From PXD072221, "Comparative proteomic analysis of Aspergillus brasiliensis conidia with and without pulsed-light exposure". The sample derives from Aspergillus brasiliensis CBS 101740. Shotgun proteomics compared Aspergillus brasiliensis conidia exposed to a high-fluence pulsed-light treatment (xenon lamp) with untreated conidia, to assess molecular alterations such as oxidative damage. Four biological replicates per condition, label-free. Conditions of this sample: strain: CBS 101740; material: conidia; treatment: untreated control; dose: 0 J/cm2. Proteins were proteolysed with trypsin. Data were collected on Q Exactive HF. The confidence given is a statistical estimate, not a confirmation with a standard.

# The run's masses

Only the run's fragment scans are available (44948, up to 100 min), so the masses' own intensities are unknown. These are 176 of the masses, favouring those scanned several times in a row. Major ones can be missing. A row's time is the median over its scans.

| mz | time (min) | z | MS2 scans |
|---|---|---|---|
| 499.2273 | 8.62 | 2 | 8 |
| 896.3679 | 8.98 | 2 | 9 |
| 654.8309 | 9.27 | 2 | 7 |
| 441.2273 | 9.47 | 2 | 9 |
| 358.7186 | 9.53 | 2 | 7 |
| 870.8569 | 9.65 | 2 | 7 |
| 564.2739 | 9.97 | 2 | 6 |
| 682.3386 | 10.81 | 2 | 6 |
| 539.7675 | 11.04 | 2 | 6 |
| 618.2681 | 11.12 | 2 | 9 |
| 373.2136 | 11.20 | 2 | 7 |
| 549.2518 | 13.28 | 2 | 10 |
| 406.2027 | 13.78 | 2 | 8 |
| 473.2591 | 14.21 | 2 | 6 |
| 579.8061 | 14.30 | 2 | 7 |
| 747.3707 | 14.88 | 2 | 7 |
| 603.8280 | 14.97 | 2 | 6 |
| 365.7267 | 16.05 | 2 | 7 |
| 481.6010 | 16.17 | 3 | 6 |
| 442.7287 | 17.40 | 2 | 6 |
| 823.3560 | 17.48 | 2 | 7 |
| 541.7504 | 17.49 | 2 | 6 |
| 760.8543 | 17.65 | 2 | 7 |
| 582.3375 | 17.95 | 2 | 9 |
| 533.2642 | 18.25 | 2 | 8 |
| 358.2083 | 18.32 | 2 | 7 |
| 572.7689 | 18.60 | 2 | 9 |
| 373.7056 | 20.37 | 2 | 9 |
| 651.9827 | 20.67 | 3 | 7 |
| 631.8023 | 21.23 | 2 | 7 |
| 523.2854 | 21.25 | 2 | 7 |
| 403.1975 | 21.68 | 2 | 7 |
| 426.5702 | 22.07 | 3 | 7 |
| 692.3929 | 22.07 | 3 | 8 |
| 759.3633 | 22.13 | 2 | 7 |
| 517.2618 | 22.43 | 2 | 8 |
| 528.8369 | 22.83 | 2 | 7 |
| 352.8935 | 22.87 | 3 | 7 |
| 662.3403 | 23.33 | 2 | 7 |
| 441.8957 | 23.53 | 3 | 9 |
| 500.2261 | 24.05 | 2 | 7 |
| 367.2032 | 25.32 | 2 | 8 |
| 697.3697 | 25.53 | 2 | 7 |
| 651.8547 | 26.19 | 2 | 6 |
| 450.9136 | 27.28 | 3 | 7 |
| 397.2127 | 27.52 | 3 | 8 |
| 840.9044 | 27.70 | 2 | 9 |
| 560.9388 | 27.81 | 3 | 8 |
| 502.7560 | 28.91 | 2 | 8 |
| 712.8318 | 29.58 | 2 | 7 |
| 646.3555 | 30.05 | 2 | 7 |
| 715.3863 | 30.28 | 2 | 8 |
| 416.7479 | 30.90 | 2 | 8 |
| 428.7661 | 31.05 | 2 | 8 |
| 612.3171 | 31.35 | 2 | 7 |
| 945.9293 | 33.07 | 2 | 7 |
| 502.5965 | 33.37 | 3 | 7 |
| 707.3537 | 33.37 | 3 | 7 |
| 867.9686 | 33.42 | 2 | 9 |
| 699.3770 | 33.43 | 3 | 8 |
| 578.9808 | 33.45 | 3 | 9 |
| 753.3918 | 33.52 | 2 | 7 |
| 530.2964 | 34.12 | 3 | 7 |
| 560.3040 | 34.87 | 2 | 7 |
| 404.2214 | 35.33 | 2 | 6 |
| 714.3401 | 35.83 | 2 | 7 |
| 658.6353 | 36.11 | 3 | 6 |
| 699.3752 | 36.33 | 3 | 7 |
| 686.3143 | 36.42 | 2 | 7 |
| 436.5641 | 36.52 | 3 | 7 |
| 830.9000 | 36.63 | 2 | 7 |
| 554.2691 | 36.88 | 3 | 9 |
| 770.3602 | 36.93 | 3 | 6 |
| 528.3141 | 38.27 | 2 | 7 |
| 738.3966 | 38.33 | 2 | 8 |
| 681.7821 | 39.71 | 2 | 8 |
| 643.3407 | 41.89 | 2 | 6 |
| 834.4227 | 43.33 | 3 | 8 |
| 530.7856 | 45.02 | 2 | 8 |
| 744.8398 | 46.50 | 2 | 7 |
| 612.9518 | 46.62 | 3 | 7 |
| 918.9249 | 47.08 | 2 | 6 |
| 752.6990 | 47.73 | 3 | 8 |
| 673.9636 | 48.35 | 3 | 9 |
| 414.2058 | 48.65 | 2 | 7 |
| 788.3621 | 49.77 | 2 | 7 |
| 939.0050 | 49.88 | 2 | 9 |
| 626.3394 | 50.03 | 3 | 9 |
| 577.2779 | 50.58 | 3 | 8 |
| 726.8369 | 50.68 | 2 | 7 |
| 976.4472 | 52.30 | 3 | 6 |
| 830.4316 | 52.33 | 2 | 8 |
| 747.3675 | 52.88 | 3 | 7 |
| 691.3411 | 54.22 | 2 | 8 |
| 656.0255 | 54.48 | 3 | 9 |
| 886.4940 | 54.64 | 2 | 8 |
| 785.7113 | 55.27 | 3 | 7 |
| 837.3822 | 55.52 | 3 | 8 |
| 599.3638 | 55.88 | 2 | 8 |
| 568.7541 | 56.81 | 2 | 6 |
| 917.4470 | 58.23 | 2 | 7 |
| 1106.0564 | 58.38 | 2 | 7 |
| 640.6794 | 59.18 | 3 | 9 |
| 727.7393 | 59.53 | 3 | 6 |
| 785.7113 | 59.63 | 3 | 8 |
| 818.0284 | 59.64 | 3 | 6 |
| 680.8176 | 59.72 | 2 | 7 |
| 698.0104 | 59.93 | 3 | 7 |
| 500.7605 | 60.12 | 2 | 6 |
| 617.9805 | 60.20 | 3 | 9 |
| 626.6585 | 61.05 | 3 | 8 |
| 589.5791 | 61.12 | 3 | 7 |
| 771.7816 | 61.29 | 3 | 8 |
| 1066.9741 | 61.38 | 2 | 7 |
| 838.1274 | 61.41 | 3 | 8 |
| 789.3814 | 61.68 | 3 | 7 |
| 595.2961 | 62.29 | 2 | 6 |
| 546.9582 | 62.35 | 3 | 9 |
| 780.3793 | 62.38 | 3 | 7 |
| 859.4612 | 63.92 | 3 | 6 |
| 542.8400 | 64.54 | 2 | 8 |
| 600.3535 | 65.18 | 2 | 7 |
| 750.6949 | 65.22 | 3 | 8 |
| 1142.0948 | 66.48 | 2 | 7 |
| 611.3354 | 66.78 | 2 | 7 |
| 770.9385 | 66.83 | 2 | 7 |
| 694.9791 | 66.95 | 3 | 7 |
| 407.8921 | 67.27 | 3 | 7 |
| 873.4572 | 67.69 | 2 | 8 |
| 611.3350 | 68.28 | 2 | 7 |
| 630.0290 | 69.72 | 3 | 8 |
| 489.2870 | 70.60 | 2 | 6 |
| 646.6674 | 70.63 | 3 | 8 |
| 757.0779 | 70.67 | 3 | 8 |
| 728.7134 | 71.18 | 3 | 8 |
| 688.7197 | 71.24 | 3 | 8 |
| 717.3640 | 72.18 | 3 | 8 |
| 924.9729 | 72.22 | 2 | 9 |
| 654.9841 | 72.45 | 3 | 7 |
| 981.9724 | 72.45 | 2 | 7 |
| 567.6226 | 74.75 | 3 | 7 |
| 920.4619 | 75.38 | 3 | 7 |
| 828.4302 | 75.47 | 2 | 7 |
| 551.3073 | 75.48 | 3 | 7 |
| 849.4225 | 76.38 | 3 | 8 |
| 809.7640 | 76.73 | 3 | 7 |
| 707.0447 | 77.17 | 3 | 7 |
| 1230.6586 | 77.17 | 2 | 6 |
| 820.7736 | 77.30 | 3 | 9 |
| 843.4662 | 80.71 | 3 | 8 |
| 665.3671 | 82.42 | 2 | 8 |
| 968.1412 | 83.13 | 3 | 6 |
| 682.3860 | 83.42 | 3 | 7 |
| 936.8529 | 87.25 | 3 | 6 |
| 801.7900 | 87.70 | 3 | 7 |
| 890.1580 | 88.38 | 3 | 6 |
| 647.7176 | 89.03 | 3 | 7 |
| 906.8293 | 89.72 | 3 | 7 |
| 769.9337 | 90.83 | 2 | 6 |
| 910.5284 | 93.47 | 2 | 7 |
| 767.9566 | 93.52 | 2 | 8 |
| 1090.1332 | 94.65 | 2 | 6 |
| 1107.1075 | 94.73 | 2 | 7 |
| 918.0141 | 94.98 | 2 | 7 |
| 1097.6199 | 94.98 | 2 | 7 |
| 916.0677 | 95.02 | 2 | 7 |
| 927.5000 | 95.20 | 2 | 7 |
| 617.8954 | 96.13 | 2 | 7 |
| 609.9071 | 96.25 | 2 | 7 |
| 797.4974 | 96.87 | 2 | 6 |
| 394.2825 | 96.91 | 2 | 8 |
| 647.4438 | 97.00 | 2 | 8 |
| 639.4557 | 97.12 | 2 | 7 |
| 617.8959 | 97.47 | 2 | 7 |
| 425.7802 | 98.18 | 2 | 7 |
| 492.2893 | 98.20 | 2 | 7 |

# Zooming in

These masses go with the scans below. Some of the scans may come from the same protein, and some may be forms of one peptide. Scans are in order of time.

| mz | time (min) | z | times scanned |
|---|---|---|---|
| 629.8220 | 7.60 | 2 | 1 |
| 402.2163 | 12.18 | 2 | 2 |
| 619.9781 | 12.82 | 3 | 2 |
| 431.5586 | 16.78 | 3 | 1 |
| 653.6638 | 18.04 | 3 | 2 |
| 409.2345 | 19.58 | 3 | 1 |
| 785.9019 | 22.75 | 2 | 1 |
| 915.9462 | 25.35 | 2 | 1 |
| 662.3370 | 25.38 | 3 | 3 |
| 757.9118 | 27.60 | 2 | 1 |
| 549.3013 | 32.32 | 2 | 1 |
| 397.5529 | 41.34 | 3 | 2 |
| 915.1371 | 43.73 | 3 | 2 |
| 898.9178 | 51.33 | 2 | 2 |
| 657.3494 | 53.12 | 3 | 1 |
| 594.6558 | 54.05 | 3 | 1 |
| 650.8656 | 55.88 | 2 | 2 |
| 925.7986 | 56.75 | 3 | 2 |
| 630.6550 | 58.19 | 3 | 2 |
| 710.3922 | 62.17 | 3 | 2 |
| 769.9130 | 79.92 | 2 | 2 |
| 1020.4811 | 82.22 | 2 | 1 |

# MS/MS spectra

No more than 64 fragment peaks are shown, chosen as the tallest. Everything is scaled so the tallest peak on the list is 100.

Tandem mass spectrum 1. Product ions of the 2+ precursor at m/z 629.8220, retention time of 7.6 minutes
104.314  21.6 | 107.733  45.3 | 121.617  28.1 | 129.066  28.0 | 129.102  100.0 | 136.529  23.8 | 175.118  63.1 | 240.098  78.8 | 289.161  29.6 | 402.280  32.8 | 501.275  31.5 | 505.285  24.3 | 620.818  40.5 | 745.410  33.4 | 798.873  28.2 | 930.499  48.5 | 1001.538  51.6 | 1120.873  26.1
Leading candidate: EQAGQVEDKVR (firm)
Interpreted peaks:
- y1+, 175.118
- y3+, 402.280
- y6+, 745.410
- y8+, 930.499
- y9+, 1001.538
- y9++, 501.275
- b2-H2O+, 240.098
- parent-H2O++, 620.818
- int. AG, 129.066

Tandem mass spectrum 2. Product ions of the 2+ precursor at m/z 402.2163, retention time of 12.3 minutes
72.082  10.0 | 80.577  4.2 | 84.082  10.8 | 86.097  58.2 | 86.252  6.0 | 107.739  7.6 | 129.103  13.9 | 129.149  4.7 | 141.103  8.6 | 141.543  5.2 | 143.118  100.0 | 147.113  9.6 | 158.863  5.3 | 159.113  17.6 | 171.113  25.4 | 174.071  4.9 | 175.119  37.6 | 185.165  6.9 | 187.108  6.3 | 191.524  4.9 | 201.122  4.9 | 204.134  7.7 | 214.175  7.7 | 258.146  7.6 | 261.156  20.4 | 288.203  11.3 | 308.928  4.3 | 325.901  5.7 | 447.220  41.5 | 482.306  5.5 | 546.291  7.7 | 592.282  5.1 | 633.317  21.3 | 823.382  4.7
Leading candidate: GLSVGEGGK (firm)
Interpreted peaks:
- y1+, 147.113
- y2+, 204.134
- y3+, 261.156
- y5+, 447.220
- y6+, 546.291
- y7+, 633.317
- b2+, 171.113
- b3+, 258.146
- y1-H2O+, 129.103
- y2-NH3+, 187.108
- a2+, 143.118
- int. LS, 201.122
- Imm-V, 72.082
- Imm-K-NH3, 84.082
- Imm-L/I, 86.097

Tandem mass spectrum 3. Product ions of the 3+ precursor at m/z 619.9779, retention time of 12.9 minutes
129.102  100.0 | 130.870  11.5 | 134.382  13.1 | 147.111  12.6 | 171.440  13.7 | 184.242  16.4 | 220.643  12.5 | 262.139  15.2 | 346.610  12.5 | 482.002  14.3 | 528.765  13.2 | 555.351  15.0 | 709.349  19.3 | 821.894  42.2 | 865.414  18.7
Leading candidate: KSPEEGVKEQAGQVEDK (good)
Interpreted peaks:
- y1+, 147.111
- y2+, 262.139
- y15++, 821.894
- y16++, 865.414
- y1-H2O+, 129.102
- b7-H2O+, 709.349

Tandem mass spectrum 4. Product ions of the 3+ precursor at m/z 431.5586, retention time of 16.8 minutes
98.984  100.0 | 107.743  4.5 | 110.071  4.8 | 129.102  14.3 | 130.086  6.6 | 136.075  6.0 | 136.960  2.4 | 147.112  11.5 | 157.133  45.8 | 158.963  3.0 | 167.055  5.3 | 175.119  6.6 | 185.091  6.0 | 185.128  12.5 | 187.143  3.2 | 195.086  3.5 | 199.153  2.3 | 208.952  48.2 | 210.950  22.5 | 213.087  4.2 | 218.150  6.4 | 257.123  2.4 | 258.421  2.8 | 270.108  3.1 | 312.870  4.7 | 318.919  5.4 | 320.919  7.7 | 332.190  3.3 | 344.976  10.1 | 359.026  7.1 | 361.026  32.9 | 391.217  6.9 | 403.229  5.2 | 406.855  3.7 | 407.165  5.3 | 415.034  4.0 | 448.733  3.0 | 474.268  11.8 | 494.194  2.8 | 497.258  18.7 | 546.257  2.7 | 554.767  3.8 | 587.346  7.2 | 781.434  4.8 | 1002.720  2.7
Leading candidate: ALDPDGHIAANAK (firm)
Interpreted peaks:
- y1+, 147.112
- y2+, 218.150
- y3+, 332.190
- y4+, 403.229
- y5+, 474.268
- y6+, 587.346
- y8+, 781.434
- y8++, 391.217
- y9++, 448.733
- y10++, 497.258
- y11++, 554.767
- b2+, 185.128
- y1-H2O+, 129.102
- y1-NH3+, 130.086
- y11-NH3++, 546.257
- a2+, 157.133
- int. AAN, 257.123
- int. PDG, 270.108
- int. PDGH, 407.165
- Imm-H, 110.071

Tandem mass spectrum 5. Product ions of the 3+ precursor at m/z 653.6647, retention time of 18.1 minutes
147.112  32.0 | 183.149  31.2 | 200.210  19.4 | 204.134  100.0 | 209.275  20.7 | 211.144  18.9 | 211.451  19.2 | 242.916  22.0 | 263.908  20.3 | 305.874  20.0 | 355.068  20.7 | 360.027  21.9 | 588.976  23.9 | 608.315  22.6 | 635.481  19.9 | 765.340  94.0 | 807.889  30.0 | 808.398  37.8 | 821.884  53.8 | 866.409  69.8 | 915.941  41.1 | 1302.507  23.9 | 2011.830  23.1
Leading candidate: KVNSEGEVRDEDGNLIGK (good)
Interpreted peaks:
- y1+, 147.112
- y2+, 204.134
- y11++, 608.315
- y16++, 866.409
- y17++, 915.941
- b14++, 765.340
- b15++, 821.884
- b2-NH3+, 211.144

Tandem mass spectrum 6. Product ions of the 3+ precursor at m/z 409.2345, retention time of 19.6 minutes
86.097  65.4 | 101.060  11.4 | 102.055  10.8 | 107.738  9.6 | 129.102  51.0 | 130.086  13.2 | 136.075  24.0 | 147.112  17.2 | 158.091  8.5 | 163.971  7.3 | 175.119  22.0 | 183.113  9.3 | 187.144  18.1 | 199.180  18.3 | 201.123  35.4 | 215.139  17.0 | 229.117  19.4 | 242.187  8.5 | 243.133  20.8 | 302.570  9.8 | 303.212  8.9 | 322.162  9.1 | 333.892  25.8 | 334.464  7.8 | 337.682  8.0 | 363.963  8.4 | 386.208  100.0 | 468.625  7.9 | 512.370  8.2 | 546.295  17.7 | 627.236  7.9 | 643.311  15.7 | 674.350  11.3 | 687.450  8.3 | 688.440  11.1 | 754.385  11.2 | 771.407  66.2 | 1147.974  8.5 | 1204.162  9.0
Leading candidate: VELIPQNERK (firm)
Interpreted peaks:
- y1+, 147.112
- y2+, 303.212
- y4+, 546.295
- y5+, 674.350
- y5++, 337.682
- y6+, 771.407
- y6++, 386.208
- b2+, 229.117
- y1-H2O+, 129.102
- y1-NH3+, 130.086
- y6-NH3+, 754.385
- a2+, 201.123
- int. EL-CO, 215.139
- int. EL, 243.133
- Imm-L/I, 86.097
- Imm-E, 102.055

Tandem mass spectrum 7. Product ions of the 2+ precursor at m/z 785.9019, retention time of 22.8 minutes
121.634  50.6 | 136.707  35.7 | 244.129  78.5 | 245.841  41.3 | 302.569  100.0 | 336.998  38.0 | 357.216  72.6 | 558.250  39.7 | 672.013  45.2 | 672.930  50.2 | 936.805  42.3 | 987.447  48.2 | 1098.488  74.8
Leading candidate: TAALVQGAQDQGHFK (tentative)
Interpreted peaks:
- y9+, 987.447
- b3+, 244.129
- b4+, 357.216
- y10-NH3+, 1098.488

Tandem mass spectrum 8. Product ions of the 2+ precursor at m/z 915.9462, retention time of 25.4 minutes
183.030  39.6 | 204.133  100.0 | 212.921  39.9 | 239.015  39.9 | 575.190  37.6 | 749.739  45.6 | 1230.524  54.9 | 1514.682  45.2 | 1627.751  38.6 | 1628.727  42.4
Leading candidate: VNSEGEVRDEDGNLIGK (tentative)
Interpreted peaks:
- y2+, 204.133
- b11+, 1230.524
- b14+, 1514.682
- b15+, 1627.751

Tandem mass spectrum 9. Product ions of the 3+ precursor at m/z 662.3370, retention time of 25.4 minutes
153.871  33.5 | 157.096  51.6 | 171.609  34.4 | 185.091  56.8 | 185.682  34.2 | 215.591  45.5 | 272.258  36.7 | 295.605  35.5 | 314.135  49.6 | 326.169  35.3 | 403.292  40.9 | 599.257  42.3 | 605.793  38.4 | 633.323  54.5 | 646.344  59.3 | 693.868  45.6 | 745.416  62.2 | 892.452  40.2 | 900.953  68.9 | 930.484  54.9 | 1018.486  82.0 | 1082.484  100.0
Leading candidate: SPEEGVKEQAGQVEDKVR (good)
Interpreted peaks:
- y5+, 646.344
- y6+, 745.416
- y8+, 930.484
- y12++, 693.868
- y16++, 900.953
- y17+++, 633.323
- b2+, 185.091
- b3+, 314.135
- b6+, 599.257
- y16-NH3++, 892.452
- a2+, 157.096

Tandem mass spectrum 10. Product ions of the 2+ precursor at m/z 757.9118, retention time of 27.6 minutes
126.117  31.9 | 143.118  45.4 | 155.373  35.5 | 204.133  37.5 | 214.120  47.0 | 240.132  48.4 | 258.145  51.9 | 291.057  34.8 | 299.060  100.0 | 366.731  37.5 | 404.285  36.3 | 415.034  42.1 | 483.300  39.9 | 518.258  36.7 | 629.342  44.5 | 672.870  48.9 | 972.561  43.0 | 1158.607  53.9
Compared with scan 2, this peptide measures about 711.39 Da heavier. Shared peaks include scan 2's b3+ and y2+. Moved by the same mass: scan 2's y3+ to 972.561 (y10+ here), y5+ to 1158.607 (y12+ here).
Leading candidate: GLSVGEGGKIVNAEGK (good)
Interpreted peaks:
- y2+, 204.133
- y5+, 518.258
- y10+, 972.561
- y12+, 1158.607
- y13++, 629.342
- y14++, 672.870
- b3+, 258.145
- b3-H2O+, 240.132
- a2+, 143.118
- int. VN, 214.120

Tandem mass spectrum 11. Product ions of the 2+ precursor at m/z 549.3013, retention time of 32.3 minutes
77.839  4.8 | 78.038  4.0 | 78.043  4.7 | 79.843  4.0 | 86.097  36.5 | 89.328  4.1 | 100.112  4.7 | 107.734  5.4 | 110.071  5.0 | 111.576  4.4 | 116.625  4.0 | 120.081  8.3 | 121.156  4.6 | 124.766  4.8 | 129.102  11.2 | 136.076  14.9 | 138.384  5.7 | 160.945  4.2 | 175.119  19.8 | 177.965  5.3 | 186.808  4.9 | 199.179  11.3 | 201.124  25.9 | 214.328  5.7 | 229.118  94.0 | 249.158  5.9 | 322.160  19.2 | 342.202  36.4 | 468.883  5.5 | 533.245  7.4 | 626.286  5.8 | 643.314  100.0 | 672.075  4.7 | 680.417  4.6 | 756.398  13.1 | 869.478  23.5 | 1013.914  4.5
Compared with scan 6, this peptide measures about 128.09 Da lighter. Recurring here: that scan's b2+. Moved by the same mass, divided by the ion's charge: that scan's y2+ to 175.119 (y1+ here), y6+ to 643.314 (y5+ here), y6++ to 322.160 (y5++ here).
Leading candidate: VELIPQNER (firm)
Interpreted peaks:
- y1+, 175.119
- y5+, 643.314
- y5++, 322.160
- y6+, 756.398
- y7+, 869.478
- b2+, 229.118
- b3+, 342.202
- y5-NH3+, 626.286
- a2+, 201.124
- Imm-L/I, 86.097

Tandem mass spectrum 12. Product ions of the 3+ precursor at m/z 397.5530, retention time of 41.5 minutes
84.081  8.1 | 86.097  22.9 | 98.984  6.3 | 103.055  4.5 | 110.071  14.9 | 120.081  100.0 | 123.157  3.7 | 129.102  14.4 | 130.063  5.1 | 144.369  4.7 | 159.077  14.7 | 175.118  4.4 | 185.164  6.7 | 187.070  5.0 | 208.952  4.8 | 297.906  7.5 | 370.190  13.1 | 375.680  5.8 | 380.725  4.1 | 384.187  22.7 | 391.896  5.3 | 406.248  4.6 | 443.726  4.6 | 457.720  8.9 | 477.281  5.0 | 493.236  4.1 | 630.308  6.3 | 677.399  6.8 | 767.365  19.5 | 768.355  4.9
Leading candidate: unknown

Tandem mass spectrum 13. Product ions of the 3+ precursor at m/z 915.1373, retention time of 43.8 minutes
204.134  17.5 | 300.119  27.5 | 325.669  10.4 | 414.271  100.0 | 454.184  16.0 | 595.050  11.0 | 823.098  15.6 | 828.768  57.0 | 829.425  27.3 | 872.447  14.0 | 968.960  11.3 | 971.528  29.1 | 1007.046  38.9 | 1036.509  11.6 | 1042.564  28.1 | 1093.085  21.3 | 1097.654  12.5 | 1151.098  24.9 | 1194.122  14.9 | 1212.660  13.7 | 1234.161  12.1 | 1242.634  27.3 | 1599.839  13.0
Leading candidate: GAMPSDTAAGSSSAAGLVDKGKEAAVPLGK (good)
Interpreted peaks:
- y2+, 204.134
- y4+, 414.271
- y11+, 1097.654
- y21++, 971.528
- y22++, 1007.046
- y23++, 1042.564
- y24++, 1093.085
- y26++, 1194.122
- y27++, 1242.634
- y27+++, 828.768
- y28+++, 872.447
- y27-NH3++, 1234.161
- int. PSD, 300.119

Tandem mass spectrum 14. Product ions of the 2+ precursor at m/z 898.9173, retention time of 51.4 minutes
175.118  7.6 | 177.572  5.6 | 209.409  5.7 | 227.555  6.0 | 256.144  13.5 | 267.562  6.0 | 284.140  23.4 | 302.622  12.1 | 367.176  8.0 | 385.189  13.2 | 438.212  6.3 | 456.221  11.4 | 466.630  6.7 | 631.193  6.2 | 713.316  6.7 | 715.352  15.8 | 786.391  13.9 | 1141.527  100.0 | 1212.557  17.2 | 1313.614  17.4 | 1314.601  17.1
Leading candidate: AEPWTAPEEAPSPMAGR (good)
Interpreted peaks:
- y1+, 175.118
- y7+, 715.352
- y8+, 786.391
- y11+, 1141.527
- y12+, 1212.557
- y13+, 1313.614
- y8-NH3++, 385.189
- int. PW-CO, 256.144
- int. PW, 284.140
- int. PWTA, 456.221

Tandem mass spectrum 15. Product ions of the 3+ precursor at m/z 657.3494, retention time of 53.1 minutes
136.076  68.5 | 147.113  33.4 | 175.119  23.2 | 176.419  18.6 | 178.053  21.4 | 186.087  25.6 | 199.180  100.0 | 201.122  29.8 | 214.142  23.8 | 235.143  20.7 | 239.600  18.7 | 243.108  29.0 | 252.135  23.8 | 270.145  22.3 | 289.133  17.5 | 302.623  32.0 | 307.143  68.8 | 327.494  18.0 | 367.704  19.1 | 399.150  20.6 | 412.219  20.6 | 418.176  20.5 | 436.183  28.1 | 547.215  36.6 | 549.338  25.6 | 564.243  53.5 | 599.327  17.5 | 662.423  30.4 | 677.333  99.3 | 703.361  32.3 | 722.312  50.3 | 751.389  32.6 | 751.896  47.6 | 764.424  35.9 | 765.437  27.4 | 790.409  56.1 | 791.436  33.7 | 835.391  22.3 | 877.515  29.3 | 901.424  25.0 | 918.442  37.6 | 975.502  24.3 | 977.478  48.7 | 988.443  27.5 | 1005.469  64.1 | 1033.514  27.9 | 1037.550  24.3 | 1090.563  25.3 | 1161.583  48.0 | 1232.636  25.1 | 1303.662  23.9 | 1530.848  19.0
Leading candidate: EVKPLIEEGGQILQEC[+57.0215]K (good)
Interpreted peaks:
- y1+, 147.113
- y2+, 307.143
- y3+, 436.183
- y4+, 564.243
- y5+, 677.333
- y6+, 790.409
- y8+, 975.502
- y2-H2O+, 289.133
- y3-H2O+, 418.176
- y4-NH3+, 547.215
- b5-H2O+, 549.338
- b6-H2O+, 662.423
- a2+, 201.122
- int. GGQ, 243.108

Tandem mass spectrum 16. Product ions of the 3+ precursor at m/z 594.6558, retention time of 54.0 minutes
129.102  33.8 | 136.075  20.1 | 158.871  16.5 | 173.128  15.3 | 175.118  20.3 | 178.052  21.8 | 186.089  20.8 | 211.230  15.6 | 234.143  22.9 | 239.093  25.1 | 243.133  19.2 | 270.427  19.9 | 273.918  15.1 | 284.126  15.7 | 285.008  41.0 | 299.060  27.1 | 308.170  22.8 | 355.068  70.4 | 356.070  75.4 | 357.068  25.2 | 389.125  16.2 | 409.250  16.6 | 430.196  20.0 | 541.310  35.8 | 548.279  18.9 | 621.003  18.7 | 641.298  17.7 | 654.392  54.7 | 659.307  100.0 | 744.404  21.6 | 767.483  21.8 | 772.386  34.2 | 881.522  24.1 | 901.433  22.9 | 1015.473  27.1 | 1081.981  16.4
Leading candidate: SRADTQIENLLGHLSK (firm)
Interpreted peaks:
- y2+, 234.143
- y5+, 541.310
- y6+, 654.392
- y7+, 767.483
- y8+, 881.522
- b4+, 430.196
- b6+, 659.307
- b7+, 772.386
- b8+, 901.433
- b9+, 1015.473
- y1-H2O+, 129.102
- b6-H2O+, 641.298
- int. LGH, 308.170

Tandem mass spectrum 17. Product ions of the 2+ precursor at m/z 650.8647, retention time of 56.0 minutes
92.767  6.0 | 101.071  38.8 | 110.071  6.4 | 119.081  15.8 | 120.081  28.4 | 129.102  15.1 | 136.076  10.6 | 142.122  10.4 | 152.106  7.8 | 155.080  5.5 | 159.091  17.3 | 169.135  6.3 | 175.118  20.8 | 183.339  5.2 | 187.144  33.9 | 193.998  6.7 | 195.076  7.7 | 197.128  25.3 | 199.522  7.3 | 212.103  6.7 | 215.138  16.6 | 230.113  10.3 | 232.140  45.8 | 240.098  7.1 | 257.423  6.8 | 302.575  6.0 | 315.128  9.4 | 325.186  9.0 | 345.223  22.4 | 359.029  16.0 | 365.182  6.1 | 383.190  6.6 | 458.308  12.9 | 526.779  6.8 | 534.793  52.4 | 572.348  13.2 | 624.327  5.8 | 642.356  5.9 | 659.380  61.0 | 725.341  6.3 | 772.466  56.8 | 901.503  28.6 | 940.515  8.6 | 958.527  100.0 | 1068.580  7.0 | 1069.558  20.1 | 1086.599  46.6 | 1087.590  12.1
Leading candidate: LTQGELSNLIGR (firm)
Interpreted peaks:
- y1+, 175.118
- y2+, 232.140
- y3+, 345.223
- y4+, 458.308
- y5+, 572.348
- y6+, 659.380
- y7+, 772.466
- y8+, 901.503
- y9+, 958.527
- y10+, 1086.599
- b2+, 215.138
- y9-H2O+, 940.515
- y10-H2O+, 1068.580
- y10-NH3+, 1069.558
- y10-H2O++, 534.793
- b2-H2O+, 197.128
- b3-H2O+, 325.186
- b4-NH3+, 383.190
- b6-H2O+, 624.327
- a2+, 187.144
- int. TQ-H2O, 212.103
- int. TQ, 230.113
- int. QGE, 315.128
- Imm-Q, 101.071

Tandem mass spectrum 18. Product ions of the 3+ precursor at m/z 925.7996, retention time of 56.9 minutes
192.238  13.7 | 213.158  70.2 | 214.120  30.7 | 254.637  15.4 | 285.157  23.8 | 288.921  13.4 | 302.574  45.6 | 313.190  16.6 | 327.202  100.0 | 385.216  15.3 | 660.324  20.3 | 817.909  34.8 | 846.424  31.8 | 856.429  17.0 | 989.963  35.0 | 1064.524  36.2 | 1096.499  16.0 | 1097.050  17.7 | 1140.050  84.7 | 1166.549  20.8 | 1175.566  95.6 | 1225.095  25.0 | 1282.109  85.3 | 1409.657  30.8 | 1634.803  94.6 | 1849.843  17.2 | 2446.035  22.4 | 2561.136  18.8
Leading candidate: IVNVASNVEGSAPKDTEFASVEELNR (good)
Interpreted peaks:
- y5+, 660.324
- y7+, 846.424
- y9+, 1064.524
- y12+, 1409.657
- y14+, 1634.803
- y14++, 817.909
- y18++, 989.963
- y21++, 1140.050
- y22++, 1175.566
- y23++, 1225.095
- y24++, 1282.109
- b2+, 213.158
- b3+, 327.202
- b17++, 856.429
- y3-NH3+, 385.216
- y22-H2O++, 1166.549
- int. VN, 214.120
- int. NVA, 285.157

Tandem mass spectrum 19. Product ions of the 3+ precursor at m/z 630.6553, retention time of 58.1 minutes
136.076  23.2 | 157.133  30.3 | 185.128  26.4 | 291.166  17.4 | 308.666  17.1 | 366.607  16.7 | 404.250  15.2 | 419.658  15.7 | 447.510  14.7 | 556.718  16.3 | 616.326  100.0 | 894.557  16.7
Leading candidate: LAEQKFDLDDVPDLSGK (good)
Interpreted peaks:
- y3+, 291.166
- y4+, 404.250
- y6+, 616.326
- y6++, 308.666
- b2+, 185.128
- a2+, 157.133

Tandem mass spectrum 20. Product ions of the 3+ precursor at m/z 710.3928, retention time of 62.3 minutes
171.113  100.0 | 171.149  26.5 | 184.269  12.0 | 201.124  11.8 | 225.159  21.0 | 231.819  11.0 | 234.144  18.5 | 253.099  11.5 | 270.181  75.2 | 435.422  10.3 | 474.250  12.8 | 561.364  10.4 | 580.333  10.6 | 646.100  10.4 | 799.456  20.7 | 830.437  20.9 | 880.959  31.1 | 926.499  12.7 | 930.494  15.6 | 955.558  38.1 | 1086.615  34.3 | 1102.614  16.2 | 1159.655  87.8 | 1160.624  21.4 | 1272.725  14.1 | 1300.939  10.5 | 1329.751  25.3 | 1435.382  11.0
Leading candidate: VAVVTGGSEGIGFGVTHTLLSK (firm)
Interpreted peaks:
- y2+, 234.144
- y5+, 561.364
- y7+, 799.456
- y9+, 955.558
- y10+, 1102.614
- y11+, 1159.655
- y11++, 580.333
- y12+, 1272.725
- y13+, 1329.751
- y17++, 830.437
- y18++, 880.959
- y19++, 930.494
- b2+, 171.113
- b3+, 270.181
- int. VT, 201.124

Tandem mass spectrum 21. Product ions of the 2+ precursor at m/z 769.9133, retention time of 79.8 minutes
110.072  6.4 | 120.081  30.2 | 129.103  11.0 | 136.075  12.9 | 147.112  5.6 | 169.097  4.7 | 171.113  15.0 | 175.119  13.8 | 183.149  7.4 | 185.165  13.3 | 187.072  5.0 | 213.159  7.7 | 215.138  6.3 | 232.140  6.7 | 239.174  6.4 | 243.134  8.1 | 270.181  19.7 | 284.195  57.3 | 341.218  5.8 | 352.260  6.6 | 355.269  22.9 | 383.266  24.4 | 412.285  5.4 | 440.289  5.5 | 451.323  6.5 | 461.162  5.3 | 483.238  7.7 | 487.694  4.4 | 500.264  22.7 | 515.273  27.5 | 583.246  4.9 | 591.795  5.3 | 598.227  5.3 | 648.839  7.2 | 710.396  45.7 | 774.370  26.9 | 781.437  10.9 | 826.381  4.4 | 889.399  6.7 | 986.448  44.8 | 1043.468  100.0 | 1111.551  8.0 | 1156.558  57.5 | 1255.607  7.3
Leading candidate: LGLVIGPDQMPWGR (firm)
Interpreted peaks:
- y1+, 175.119
- y2+, 232.140
- y4+, 515.273
- y6+, 774.370
- y7+, 889.399
- y8+, 986.448
- y9+, 1043.468
- y10+, 1156.558
- y11+, 1255.607
- b2+, 171.113
- b3+, 284.195
- b4+, 383.266
- a4+, 355.269
- int. LV-CO, 185.165
- int. LV, 213.159
- int. GLV, 270.181

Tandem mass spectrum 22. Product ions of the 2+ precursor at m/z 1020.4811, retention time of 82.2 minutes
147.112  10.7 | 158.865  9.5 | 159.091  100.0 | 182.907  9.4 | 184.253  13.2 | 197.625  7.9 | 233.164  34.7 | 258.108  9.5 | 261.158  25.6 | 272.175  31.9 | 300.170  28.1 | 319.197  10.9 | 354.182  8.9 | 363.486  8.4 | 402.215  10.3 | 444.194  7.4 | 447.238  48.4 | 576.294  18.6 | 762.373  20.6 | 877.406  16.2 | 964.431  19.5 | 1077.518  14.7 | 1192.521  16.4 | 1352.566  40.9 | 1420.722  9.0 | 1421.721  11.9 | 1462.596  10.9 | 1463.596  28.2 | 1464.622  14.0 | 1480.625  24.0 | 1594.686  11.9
Leading candidate: FIWIQC[+57.0215]DLSDWEQTAK (firm)
Interpreted peaks:
- y1+, 147.112
- y3+, 319.197
- y5+, 576.294
- y6+, 762.373
- y7+, 877.406
- y8+, 964.431
- y9+, 1077.518
- y10+, 1192.521
- y11+, 1352.566
- y12+, 1480.625
- b2+, 261.158
- b3+, 447.238
- y12-H2O+, 1462.596
- y12-NH3+, 1463.596
- a2+, 233.164
- int. EQ, 258.108
- int. IW-CO, 272.175
- int. IW, 300.170
- Imm-W, 159.091

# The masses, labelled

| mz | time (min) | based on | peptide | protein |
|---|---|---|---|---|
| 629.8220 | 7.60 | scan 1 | EQAGQVEDKVR | DUF6987 domain-containing protein (A0A1L9UDQ2) |
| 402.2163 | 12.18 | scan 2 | GLSVGEGGK | DUF6987 domain-containing protein (A0A1L9UDQ2) |
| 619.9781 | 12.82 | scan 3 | KSPEEGVKEQAGQVEDK | DUF6987 domain-containing protein (A0A1L9UDQ2) |
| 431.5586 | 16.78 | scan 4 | ALDPDGHIAANAK | DUF6987 domain-containing protein (A0A1L9UDQ2) |
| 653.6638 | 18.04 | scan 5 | KVNSEGEVRDEDGNLIGK | DUF6987 domain-containing protein (A0A1L9UDQ2) |
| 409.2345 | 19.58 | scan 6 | VELIPQNERK | DUF6987 domain-containing protein (A0A1L9UDQ2) |
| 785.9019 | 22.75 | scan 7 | TAALVQGAQDQGHFK (uncertain) | Plasma membrane ATPase (A0A1L9UVI1), if the peptide is right |
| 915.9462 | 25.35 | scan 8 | VNSEGEVRDEDGNLIGK (uncertain) | DUF6987 domain-containing protein (A0A1L9UDQ2), if the peptide is right |
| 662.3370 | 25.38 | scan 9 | SPEEGVKEQAGQVEDKVR | DUF6987 domain-containing protein (A0A1L9UDQ2) |
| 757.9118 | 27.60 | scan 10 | GLSVGEGGKIVNAEGK | DUF6987 domain-containing protein (A0A1L9UDQ2) |
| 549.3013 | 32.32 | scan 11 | VELIPQNER | DUF6987 domain-containing protein (A0A1L9UDQ2) |
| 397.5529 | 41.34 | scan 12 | not assigned | - |
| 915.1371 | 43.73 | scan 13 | GAMPSDTAAGSSSAAGLVDKGKEAAVPLGK | DUF6987 domain-containing protein (A0A1L9UDQ2) |
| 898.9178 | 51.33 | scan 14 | AEPWTAPEEAPSPMAGR | DUF6987 domain-containing protein (A0A1L9UDQ2) |
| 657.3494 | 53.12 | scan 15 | EVKPLIEEGGQILQEC[+57.0215]K | DUF6987 domain-containing protein (A0A1L9UDQ2) |
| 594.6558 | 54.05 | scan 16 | SRADTQIENLLGHLSK | Plasma membrane ATPase (A0A1L9UVI1) |
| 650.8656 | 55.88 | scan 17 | LTQGELSNLIGR | DUF6987 domain-containing protein (A0A1L9UDQ2) |
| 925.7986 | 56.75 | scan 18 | IVNVASNVEGSAPKDTEFASVEELNR | Retinol dehydrogenase 12 (A0A1L9U648) |
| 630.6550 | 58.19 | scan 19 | LAEQKFDLDDVPDLSGK | Retinol dehydrogenase 12 (A0A1L9U648) |
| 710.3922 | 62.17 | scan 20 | VAVVTGGSEGIGFGVTHTLLSK | Retinol dehydrogenase 12 (A0A1L9U648) |
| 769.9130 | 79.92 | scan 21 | LGLVIGPDQMPWGR | DUF6987 domain-containing protein (A0A1L9UDQ2) |
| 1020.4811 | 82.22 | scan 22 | FIWIQC[+57.0215]DLSDWEQTAK | Retinol dehydrogenase 12 (A0A1L9U648) |

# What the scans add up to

- Scans 1, 2, 3, 4, 5, 6, 9, 10, 11, 13, 14, 15, 17 and 21: 14 peptides of DUF6987 domain-containing protein (ASPBRDRAFT_130294, A0A1L9UDQ2). These scans cover residues 68-86, 132-161, 243-258, 474-487, 518-527, 728-774, 872-888 and 893-905 of its 1026 residues. Scan 8 may belong here too.
- Scans 18, 19, 20 and 22: 4 peptides of Retinol dehydrogenase 12 (ASPBRDRAFT_162852, A0A1L9U648). These scans cover residues 19-57, 91-106 and 174-199 of its 342 residues.